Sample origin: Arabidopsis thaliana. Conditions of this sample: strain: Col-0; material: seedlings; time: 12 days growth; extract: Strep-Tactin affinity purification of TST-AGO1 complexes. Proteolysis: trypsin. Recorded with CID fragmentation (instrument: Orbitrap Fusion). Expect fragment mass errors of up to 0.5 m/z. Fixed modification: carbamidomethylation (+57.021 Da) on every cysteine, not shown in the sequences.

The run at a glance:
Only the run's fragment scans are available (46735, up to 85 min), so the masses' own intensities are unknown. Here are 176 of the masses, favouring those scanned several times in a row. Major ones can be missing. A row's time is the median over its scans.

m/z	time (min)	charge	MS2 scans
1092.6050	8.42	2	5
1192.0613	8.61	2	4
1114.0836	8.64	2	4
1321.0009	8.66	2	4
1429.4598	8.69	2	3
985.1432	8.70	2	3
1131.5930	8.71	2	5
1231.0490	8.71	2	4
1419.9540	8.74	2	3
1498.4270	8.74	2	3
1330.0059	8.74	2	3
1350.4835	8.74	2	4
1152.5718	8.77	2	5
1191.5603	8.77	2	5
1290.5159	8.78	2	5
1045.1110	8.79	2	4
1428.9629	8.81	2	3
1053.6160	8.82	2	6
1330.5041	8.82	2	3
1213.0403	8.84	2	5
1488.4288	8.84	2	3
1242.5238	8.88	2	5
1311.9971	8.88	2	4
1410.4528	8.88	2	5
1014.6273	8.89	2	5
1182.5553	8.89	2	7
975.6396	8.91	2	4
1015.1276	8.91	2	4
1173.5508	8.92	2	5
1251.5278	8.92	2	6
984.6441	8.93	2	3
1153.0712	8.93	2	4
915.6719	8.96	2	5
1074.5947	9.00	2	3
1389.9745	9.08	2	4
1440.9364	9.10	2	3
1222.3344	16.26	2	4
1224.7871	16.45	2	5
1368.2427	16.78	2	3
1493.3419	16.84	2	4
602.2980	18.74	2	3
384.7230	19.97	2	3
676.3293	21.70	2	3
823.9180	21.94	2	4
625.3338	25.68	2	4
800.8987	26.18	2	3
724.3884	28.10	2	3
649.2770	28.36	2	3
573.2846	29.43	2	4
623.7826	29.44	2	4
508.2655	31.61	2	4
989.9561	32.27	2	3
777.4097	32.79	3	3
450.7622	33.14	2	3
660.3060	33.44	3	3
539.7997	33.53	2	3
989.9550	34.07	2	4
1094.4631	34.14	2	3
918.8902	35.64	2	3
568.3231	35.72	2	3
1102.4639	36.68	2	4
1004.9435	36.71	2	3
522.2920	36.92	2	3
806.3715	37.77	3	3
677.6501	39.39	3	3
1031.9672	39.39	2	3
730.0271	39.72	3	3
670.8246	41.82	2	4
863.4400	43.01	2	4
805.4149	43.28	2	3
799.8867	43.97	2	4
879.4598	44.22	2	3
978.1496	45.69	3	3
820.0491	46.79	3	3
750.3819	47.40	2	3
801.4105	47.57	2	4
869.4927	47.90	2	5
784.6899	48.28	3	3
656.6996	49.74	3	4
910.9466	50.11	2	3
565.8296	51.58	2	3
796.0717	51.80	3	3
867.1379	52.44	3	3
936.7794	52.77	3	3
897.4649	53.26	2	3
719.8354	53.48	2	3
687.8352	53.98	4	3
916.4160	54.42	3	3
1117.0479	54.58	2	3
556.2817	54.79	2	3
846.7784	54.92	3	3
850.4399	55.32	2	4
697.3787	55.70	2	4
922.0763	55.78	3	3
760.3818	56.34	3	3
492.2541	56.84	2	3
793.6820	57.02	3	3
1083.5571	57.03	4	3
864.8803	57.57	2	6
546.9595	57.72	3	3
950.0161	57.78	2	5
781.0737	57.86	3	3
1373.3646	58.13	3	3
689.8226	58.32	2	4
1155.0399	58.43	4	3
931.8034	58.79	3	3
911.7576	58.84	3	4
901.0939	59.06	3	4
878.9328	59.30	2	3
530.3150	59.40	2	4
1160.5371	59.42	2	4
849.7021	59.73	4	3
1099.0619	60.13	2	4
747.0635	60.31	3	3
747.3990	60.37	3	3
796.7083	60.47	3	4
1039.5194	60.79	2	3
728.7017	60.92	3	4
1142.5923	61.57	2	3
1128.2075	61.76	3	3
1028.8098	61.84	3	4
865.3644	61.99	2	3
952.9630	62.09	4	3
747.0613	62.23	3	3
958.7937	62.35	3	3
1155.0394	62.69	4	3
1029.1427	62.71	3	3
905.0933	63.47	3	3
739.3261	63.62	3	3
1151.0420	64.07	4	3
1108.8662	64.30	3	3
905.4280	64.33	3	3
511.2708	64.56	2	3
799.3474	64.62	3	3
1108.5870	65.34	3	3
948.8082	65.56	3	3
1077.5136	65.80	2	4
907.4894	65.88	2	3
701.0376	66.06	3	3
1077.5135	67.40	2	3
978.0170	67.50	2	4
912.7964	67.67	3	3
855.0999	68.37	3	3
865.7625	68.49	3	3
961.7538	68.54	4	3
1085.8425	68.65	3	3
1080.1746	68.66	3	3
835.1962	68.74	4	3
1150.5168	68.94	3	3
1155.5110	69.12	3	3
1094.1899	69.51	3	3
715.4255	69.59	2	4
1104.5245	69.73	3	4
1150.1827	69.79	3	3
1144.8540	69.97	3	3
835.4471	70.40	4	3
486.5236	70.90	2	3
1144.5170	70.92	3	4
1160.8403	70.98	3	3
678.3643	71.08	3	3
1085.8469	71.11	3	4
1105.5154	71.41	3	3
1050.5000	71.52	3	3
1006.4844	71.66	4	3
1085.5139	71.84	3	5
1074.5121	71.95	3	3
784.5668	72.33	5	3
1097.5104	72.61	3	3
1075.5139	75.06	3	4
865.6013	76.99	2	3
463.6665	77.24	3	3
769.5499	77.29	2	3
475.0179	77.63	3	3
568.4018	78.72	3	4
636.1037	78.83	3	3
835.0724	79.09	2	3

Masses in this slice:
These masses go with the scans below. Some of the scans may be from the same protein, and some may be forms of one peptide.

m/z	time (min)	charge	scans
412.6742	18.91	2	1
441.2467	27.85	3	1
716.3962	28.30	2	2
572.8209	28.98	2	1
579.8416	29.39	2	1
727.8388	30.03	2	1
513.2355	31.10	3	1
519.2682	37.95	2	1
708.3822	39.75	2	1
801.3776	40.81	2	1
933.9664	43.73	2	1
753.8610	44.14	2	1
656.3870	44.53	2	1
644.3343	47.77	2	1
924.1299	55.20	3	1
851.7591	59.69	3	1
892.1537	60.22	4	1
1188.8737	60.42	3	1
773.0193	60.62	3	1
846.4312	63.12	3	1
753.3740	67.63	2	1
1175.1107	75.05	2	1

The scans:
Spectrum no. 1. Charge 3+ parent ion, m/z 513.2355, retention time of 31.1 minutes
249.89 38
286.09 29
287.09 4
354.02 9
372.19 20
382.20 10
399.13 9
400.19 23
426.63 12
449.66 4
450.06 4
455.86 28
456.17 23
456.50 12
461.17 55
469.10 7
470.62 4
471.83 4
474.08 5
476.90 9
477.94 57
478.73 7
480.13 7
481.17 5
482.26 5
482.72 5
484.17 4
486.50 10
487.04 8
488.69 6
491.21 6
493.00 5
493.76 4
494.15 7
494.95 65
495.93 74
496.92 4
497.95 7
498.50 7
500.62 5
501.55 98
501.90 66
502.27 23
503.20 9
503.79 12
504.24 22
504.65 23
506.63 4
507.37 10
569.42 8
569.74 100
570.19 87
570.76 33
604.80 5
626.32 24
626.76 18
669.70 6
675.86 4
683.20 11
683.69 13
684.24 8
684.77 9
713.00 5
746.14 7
Fragment assignments:
y3-H2O or a4 372.19
b4-H2O 382.20
b4 400.19
y7++ 426.63
y12+++ 456.17
y4-NH3 502.27
y4-NH3 13C 503.20
precursor-H2O+++ 507.37
y10++ 569.74
y11++ 626.32
y12++ 683.69
Possible identities:
#1 GDNINGDAFDEKSR [90%]

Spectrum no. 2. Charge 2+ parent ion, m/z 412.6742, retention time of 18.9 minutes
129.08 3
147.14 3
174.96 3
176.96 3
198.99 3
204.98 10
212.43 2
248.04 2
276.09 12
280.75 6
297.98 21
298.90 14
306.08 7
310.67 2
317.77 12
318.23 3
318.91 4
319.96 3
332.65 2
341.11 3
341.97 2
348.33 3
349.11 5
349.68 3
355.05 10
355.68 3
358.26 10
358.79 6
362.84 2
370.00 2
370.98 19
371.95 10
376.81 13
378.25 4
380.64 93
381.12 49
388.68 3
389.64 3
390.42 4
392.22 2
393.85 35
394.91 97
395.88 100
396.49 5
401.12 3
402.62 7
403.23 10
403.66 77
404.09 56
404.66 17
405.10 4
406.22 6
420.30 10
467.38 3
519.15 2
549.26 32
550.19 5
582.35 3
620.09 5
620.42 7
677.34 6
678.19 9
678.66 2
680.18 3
Fragment assignments:
b2 204.98
a3 248.04
b3 276.09
y2 306.08
y3-NH3 403.23
precursor-H2O++ 403.66
y3 420.30
b5 519.15
y4 549.26
y4 13C 550.19
y5 620.42
y6 677.34
Possible identities:
#1 M[+15.9949]GAENMR [99%]

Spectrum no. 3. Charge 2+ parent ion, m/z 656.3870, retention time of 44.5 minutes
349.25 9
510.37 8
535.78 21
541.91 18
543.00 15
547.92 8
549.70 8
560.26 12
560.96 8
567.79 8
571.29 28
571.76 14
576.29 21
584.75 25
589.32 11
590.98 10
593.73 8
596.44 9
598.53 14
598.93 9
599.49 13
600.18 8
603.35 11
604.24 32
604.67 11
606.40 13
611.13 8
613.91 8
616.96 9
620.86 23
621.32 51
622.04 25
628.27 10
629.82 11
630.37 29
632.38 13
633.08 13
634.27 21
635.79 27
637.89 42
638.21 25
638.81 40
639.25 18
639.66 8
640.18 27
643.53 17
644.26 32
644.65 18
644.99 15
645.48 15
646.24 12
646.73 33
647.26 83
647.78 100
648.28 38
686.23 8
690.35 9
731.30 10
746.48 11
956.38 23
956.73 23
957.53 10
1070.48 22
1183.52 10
Fragment assignments:
y3 349.25
y10++ 535.78
y11++ 571.29
y5 576.29
precursor-H2O++ 647.78
y7 746.48
y9 956.38
y10 1070.48
Possible identities:
#1 GIANPLGIKVSDK [99%]

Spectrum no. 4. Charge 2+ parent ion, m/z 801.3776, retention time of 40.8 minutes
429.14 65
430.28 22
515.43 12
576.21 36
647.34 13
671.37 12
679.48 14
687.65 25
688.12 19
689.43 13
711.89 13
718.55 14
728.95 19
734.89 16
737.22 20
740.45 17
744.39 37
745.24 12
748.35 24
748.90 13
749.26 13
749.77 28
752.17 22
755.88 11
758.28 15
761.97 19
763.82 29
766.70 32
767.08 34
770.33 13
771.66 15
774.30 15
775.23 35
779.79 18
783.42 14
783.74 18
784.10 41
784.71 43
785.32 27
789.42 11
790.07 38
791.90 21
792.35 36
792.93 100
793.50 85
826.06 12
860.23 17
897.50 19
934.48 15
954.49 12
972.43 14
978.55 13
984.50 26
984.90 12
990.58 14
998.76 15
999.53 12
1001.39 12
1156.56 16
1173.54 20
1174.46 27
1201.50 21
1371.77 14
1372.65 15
Fragment assignments:
y4 429.14
y4 13C 430.28
y5 576.21
y6 647.34
b7-NH3 688.12
b8-H2O 774.30
b8-NH3 775.23
y8 897.50
b11 1173.54
Possible identities:
#1 SQSVSDTSYAFPQGK [99%]

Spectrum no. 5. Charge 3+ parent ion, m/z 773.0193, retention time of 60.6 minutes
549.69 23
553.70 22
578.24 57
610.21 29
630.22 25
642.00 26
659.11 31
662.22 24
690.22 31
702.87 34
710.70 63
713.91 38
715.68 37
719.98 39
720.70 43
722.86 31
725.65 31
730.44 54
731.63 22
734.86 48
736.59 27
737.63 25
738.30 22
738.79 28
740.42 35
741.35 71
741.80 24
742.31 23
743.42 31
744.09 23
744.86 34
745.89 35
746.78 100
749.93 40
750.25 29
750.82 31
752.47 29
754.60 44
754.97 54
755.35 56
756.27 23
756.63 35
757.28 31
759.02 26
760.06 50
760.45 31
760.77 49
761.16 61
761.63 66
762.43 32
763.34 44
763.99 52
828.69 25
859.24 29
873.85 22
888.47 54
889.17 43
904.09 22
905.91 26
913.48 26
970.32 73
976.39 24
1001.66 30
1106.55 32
Fragment assignments:
y10++ 549.69
b11++ 553.70
b12++ 610.21
b14++ 702.87
y6 741.35
b8 757.28
y16++ 873.85
y8 913.48
y9 970.32
b11 1106.55
Possible identities:
#1 LGQAAMGQAFMLQGGDCAESFK [90%]

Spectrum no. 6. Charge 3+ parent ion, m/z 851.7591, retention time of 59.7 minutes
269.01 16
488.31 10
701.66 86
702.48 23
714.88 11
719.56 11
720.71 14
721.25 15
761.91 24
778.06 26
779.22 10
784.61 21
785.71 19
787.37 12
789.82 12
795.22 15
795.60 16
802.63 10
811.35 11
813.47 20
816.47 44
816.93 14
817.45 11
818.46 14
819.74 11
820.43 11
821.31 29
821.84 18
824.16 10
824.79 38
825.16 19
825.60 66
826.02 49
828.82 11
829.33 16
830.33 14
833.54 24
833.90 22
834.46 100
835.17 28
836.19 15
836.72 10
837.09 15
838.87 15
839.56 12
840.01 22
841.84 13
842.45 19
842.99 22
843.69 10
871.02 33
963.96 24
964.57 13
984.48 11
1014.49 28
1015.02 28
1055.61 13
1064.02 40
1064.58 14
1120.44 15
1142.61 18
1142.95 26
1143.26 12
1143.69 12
Fragment assignments:
y14++ 720.71
y15++ 778.06
y8 802.63
b8 813.47
y16++ 821.31
b16++ 825.60
y17++ 871.02
y18++ 963.96
y19++ 1014.49
y20++ 1064.02
y21++ 1120.44
Possible identities:
#1 GAGQIVTWVSDPMHGNTIM[+15.9949]APGGLK [65%]
#2 GAGQIVTWVSDPM[+15.9949]HGNTIMAPGGLK [25%]
The peaks do not settle the modification site.

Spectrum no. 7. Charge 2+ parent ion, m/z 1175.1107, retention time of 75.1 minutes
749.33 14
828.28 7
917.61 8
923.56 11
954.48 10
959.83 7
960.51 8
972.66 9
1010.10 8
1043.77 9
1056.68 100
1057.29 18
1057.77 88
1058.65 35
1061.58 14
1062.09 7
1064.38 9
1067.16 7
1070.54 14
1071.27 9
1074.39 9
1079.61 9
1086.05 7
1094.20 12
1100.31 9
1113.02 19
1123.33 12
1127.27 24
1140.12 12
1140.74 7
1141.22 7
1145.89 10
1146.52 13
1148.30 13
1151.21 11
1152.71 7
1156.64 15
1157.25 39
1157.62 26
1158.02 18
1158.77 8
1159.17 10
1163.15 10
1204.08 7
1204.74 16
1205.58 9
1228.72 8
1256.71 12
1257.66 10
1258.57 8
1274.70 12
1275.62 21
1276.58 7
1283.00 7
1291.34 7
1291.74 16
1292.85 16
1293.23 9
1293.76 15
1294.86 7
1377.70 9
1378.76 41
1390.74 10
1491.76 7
Fragment assignments: none made
Possible identities: unknown

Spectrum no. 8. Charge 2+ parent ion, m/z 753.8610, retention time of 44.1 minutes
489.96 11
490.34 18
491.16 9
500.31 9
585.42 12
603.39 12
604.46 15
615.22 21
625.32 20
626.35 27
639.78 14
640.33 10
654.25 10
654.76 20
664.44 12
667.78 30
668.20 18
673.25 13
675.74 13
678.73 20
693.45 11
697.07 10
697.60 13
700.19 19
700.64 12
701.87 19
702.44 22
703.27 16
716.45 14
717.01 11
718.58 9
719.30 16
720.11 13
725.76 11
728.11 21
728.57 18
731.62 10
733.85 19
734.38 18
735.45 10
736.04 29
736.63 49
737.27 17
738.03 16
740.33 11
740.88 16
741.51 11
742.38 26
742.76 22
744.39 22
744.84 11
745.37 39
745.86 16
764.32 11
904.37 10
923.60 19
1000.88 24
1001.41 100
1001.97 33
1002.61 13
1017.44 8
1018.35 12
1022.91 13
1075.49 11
Fragment assignments:
y4 490.34
y5 603.39
y6 702.44
precursor-H2O++ 744.84
b8 904.37
b9 1017.44
Possible identities:
#1 TVEMSEQVLGEER [90%]

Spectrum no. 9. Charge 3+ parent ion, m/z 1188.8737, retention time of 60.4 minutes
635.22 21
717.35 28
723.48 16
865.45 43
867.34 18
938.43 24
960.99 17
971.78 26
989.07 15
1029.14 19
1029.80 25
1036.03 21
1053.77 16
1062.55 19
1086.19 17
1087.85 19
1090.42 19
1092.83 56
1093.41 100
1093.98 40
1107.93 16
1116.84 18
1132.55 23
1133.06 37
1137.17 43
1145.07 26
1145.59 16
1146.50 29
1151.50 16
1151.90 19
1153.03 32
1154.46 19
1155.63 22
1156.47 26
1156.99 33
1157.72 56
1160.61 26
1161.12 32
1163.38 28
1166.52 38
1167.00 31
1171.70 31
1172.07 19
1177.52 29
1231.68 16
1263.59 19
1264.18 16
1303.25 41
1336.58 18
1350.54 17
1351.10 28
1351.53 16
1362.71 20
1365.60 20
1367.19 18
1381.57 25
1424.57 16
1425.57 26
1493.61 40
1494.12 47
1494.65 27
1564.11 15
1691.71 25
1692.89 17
Fragment assignments:
y6 635.22
b6 717.35
y8 865.45
y17++ 938.43
y29+++ 1029.14
y21++ 1093.41
b10 1146.50
b21++ 1151.90
y22++ 1166.52
y12 1263.59
y25++ 1303.25
b25++ 1351.10
y26++ 1367.19
y27++ 1424.57
y28++ 1493.61
Possible identities:
#1 AFFDVHDQEGSFPGGVHLEMTGQNVTECVGGSR [90%]

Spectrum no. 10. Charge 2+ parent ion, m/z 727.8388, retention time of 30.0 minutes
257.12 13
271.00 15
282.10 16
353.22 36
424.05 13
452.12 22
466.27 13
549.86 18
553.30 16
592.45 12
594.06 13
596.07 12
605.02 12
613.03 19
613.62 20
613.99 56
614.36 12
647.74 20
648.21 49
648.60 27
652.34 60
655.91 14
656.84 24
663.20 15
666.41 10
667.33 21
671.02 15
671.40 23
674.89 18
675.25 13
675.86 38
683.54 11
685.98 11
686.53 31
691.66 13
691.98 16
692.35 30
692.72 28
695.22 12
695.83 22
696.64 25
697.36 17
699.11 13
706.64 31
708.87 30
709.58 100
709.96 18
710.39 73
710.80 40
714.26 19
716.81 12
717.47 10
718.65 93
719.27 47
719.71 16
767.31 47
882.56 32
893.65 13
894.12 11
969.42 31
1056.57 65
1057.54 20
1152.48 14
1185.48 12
Fragment assignments:
b3 271.00
y3 466.27
y4 652.34
y10++ 656.84
y11++ 692.35
precursor-H2O++ 718.65
y5 767.31
y6 882.56
y7 969.42
y8 1056.57
y8 13C 1057.54
b10 1152.48
Possible identities:
#1 AAQQSSDDWYKR [99%]

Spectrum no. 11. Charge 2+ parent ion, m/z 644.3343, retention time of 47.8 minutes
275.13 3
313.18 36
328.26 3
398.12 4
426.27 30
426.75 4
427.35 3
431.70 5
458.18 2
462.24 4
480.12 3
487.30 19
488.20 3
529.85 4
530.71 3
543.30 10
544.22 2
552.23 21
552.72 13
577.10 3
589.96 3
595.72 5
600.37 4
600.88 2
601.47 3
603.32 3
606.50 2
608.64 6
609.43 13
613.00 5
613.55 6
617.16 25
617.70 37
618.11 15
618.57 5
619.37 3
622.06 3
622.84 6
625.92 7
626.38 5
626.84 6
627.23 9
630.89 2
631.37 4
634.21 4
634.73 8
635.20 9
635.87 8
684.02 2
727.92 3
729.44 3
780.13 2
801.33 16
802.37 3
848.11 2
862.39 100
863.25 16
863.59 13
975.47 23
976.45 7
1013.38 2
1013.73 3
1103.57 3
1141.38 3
Fragment assignments:
y2 275.13
b3 313.18
b4 426.27
y7++ 431.70
y4 487.30
y9-H2O++ 543.30
y9++ 552.23
precursor-H2O++ 635.20
b7 801.33
b7 13C 802.37
y7 862.39
y7 13C 863.25
y8 975.47
y8 13C 976.45
y9 1103.57
Possible identities:
#1 ALQLPDYPDQK [99%]

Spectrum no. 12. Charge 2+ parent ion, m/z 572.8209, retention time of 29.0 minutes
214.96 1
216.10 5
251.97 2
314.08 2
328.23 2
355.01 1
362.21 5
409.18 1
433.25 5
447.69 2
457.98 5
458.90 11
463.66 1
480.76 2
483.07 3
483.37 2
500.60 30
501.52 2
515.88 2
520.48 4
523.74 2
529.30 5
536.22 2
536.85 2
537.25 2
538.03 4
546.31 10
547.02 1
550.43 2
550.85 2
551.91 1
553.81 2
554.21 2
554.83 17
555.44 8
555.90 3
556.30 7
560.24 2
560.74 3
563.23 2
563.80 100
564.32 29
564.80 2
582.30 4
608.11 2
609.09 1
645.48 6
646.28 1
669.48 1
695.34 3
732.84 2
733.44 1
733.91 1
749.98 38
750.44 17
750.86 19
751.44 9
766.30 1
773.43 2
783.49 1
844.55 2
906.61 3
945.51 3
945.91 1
Fragment assignments:
y3 362.21
y4 433.25
y5-NH3 529.30
y5 546.31
precursor-H2O++ 563.80
b6-NH3 582.30
y6 645.48
b7-NH3 695.34
y7 773.43
y9 945.51
Possible identities:
#1 QATAQVLASQK [99%]

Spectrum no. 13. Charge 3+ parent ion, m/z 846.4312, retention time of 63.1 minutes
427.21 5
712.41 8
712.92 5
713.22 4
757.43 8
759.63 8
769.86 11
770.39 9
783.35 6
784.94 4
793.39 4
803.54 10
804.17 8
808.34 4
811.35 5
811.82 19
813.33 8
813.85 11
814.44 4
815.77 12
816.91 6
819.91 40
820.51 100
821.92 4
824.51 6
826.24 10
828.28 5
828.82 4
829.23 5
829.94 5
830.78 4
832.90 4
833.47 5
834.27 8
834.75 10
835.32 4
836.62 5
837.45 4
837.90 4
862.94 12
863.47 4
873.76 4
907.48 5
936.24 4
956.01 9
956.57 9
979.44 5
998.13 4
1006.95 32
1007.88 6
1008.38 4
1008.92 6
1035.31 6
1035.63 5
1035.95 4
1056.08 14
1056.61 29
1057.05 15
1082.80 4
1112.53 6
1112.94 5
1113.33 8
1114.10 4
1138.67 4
Fragment assignments:
b5 427.21
y14++ 712.41
y15++ 769.86
y16++ 813.85
b16++ 826.24
y17++ 862.94
y18++ 956.01
y19++ 1006.95
y20++ 1056.08
y21++ 1112.53
Possible identities:
#1 GAGQIVTWVSDPMHGNTIMAPGGLK [90%]

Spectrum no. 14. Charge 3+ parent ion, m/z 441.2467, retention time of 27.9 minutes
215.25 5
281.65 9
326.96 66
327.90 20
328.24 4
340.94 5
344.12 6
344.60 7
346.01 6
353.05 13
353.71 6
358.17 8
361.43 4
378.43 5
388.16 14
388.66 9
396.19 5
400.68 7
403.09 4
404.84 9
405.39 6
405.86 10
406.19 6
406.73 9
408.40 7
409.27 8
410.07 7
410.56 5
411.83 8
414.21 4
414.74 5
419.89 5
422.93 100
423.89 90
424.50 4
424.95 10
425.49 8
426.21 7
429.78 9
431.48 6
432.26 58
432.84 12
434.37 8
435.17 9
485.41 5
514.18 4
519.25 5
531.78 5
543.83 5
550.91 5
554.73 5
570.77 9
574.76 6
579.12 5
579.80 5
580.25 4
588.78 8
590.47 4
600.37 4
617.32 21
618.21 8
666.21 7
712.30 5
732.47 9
Fragment assignments:
b6++ 353.05
y4 432.26
b5 590.47
y6 617.32
y6 13C 618.21
y7 732.47
Possible identities:
#1 RKSFADNATALK [99%]

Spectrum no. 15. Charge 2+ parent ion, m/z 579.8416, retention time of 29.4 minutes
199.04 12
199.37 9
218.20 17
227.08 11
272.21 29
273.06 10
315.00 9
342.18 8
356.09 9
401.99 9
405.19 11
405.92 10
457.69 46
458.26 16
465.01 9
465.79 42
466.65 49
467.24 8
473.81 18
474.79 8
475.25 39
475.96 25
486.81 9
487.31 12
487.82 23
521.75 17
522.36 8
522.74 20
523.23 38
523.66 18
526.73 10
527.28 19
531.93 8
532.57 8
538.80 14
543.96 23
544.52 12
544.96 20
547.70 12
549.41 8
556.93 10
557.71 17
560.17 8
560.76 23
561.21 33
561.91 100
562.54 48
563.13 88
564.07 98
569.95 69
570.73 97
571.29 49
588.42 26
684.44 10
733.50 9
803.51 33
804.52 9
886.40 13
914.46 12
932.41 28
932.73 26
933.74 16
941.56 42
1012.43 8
Fragment assignments:
a2 199.37
y2 218.20
b2 227.08
b3 356.09
y8++ 466.65
y4 475.25
y9++ 523.23
precursor-H2O++ 570.73
y5 588.42
b6 684.44
y7 803.51
y7 13C 804.52
y8 932.41
b8 941.56
b9 1012.43
Possible identities:
#1 LLESKIQEAK [99%]

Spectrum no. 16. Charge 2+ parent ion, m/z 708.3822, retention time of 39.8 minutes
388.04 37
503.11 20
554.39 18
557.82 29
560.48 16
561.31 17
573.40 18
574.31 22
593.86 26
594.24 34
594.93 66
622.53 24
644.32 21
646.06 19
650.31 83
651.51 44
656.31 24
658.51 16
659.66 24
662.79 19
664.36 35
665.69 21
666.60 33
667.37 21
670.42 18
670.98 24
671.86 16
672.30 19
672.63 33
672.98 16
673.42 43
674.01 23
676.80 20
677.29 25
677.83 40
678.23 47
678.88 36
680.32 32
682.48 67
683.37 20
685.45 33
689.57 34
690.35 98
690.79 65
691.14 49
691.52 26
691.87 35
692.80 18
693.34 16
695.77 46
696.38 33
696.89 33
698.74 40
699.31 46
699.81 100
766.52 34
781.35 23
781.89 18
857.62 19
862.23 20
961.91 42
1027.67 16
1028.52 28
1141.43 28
Fragment assignments:
b5 554.39
y5 650.31
precursor-H2O++ 699.81
b7 766.52
y7 862.23
Possible identities:
#1 KALQLPDYPDQK [90%]

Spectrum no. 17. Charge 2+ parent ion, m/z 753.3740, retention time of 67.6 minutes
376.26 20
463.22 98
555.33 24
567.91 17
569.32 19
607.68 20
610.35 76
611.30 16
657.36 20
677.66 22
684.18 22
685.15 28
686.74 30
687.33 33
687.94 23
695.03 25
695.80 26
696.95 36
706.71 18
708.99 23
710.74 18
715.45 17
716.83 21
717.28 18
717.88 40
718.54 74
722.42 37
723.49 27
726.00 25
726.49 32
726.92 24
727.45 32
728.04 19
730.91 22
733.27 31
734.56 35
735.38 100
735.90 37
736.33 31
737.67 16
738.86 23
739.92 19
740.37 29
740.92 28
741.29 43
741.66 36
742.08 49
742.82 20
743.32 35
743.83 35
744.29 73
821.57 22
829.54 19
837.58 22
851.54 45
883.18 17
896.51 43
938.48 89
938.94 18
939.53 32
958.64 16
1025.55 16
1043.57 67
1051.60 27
Fragment assignments:
y3 376.26
y4 463.22
y5 610.35
y5 13C 611.30
precursor-H2O++ 744.29
y7 851.54
b8 896.51
y8 938.48
b9-H2O 1025.55
b9 1043.57
y9 1051.60
Possible identities:
#1 SGFYLSQLFSSNR [99%]

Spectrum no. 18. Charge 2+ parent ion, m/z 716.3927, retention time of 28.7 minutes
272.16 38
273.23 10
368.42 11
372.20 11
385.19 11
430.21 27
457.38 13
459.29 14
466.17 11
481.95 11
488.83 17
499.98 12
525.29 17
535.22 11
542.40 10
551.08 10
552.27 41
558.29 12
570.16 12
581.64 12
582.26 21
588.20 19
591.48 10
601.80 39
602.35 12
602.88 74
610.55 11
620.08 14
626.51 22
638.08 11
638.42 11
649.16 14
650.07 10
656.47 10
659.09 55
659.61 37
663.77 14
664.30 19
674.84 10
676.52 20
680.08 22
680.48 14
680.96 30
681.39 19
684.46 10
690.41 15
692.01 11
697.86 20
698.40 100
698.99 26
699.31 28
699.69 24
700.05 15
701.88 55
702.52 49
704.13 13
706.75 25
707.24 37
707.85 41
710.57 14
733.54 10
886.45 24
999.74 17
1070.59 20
Fragment assignments:
a4 459.29
b5 588.20
b6 659.09
precursor-H2O++ 707.85
b8 886.45
b10 1070.59
Possible identities:
#1 MRQATAQVLASQK [90%]

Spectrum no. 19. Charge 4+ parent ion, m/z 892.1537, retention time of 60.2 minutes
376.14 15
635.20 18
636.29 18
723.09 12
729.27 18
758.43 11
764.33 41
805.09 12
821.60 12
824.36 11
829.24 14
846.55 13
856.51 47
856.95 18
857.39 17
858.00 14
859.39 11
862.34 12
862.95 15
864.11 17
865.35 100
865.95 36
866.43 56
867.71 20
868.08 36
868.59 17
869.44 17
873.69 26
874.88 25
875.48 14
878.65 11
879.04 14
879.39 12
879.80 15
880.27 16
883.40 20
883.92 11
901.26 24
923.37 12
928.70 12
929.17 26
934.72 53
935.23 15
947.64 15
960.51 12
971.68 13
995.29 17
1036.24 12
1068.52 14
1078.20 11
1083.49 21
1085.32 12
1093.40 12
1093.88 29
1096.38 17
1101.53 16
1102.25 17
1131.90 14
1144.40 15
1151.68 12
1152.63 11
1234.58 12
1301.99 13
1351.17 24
Fragment assignments:
y4 376.14
y6 635.20
y7 764.33
b16++ 846.55
y8 865.35
b24+++ 868.08
b26+++ 934.72
b18++ 971.68
b20++ 1101.53
b11 1234.58
b25++ 1351.17
Possible identities:
#1 AFFDVHDQ[+0.9840]EGSFPGGVHLEMTGQNVTECVGGSR [50%]
#2 AFFDVHDQEGSFPGGVHLEMTGQNVTECVGGSR at M+1 [10%]
#3 other [40%]
The extra dalton could be deamidation or an isotope peak.

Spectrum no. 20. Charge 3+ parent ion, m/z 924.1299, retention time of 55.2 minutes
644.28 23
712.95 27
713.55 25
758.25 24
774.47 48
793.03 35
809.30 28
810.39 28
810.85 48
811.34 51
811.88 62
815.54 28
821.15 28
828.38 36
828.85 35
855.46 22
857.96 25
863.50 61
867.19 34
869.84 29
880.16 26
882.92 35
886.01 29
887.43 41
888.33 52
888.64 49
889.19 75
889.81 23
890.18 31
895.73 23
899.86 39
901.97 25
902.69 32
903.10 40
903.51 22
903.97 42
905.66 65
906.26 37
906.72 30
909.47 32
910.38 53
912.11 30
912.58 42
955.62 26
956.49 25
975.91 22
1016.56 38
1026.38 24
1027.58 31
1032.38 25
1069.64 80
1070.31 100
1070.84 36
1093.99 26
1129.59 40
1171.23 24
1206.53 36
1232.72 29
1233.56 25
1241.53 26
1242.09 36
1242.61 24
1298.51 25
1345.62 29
Fragment assignments:
y5 644.28
b13++ 712.95
b8 774.47
b15++ 821.15
y21+++ or b22+++ 828.38
y7 887.43
y8 1016.56
y9 1129.59
y20++ 1206.53
b22-H2O++ or y21-H2O++ 1232.72
y21++ or b22++ 1242.09
b23++ 1298.51
y11 1345.62
Possible identities:
#1 STVAASTRYPFKDSEIENELNELR at M+1 [85%]
#2 other [15%]

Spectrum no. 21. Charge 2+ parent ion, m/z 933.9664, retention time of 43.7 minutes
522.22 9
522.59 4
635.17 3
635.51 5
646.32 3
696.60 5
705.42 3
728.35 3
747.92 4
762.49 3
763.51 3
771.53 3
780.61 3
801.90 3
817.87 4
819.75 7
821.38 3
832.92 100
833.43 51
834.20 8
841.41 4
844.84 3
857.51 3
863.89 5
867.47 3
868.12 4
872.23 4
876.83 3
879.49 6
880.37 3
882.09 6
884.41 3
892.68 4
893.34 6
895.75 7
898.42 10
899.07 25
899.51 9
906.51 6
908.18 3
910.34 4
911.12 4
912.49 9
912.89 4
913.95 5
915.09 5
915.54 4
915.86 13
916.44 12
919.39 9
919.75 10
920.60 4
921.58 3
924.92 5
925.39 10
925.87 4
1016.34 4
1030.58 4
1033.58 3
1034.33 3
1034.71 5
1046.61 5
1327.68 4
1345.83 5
Fragment assignments:
y4 522.22
y5 635.51
b6 705.42
y14++ 832.92
b7 833.43
y8 919.75
y8 13C 920.60
y9 1034.71
b12-H2O 1327.68
b12 1345.83
Possible identities:
#1 SDPFEEKDGVKLPSYR [99%]

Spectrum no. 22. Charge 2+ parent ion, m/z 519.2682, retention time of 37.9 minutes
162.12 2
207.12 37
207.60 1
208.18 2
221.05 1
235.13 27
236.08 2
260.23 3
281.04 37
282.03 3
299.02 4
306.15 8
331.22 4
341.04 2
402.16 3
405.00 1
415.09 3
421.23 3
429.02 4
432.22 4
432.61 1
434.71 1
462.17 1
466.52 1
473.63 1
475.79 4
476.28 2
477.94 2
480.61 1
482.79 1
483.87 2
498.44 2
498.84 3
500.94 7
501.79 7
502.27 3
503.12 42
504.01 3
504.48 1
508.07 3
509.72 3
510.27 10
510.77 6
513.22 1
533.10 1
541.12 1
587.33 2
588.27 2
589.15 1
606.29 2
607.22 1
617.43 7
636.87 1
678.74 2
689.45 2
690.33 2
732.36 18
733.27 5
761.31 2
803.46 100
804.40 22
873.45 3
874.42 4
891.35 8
Relative to scan 14, the neutral mass is about 284.20 Da lighter. Recurring here: that scan's y4, y6 and y7. Shifted by that mass: scan 14's b5 to 306.15 (b3 here).
Fragment assignments:
a2 207.12
b2 235.13
y2 260.23
b3 306.15
y3 331.22
b4 421.23
y4 432.22
y9++ 475.79
y5 503.12
y5 13C 504.01
precursor-H2O++ 510.27
b6 606.29
b6 13C 607.22
y6 617.43
b7-NH3 690.33
y7 732.36
y7 13C 733.27
y8 803.46
y8 13C 804.40
b9-H2O 873.45
b9-NH3 874.42
b9 891.35
Possible identities:
#1 SFADNATALK [99%]

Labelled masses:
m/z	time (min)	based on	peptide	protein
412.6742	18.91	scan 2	M[+15.9949]GAENMR	DHS2 (or a close relative)
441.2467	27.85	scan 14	RKSFADNATALK	VIPP1
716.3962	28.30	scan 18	MRQATAQVLASQK	VIPP1
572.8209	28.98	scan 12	QATAQVLASQK	VIPP1
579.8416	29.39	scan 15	LLESKIQEAK	VIPP1
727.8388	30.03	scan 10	AAQQSSDDWYKR	VIPP1
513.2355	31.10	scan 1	GDNINGDAFDEKSR	DHS2
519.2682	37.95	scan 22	SFADNATALK	VIPP1
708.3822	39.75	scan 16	KALQLPDYPDQK	DHS2
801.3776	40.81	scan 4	SQSVSDTSYAFPQGK	GTD-binding domain-containing protein (A0A5S9XS04)
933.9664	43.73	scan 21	SDPFEEKDGVKLPSYR	DHS2
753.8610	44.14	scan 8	TVEMSEQVLGEER	GTD-binding domain-containing protein (A0A5S9XS04)
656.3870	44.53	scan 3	GIANPLGIKVSDK	DHS2
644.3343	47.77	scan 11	ALQLPDYPDQK	DHS2
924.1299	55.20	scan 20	STVAASTRYPFKDSEIENELNELR at M+1	VIPP1
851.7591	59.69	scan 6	GAGQIVTWVSDPMHGNTIM[+15.9949]APGGLK (site uncertain)	DHS2
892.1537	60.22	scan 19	AFFDVHDQ[+0.9840]EGSFPGGVHLEMTGQNVTECVGGSR (only a guess)	DHS2, if the peptide is right
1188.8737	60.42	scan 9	AFFDVHDQEGSFPGGVHLEMTGQNVTECVGGSR	DHS2
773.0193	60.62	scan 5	LGQAAMGQAFMLQGGDCAESFK	DHS2
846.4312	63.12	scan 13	GAGQIVTWVSDPMHGNTIMAPGGLK	DHS2
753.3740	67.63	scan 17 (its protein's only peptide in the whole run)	SGFYLSQLFSSNR	Transcription factor MYC/MYB N-terminal domain-containing protein (A0A5S9YG37) (rests on one peptide)
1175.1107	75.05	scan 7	not assigned	-

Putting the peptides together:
- Scans 1, 2, 3, 5, 6, 9, 11, 13, 16 and 21: 9 peptides of Phospho-2-dehydro-3-deoxyheptonate aldolase 2, chloroplastic (DHS2, Q00218). These scans cover residues 61-72, 100-121, 165-194, 329-341, 369-375, 387-411 and 424-456 of its 507 residues. 1 of the peptides could also come from a close relative. Scan 19 may belong here too.
- Scans 4 and 8: 2 peptides of GTD-binding domain-containing protein (C24_LOCUS17864, A0A5S9XS04). These scans cover residues 266-278 and 504-518 of its 614 residues.
- Scans 10, 12, 14, 15, 18, 20 and 22: 7 peptides of Membrane-associated protein VIPP1, chloroplastic (VIPP1, O80796). These scans cover residues 114-126, 134-145, 165-176, 195-204 and 301-324 of its 330 residues.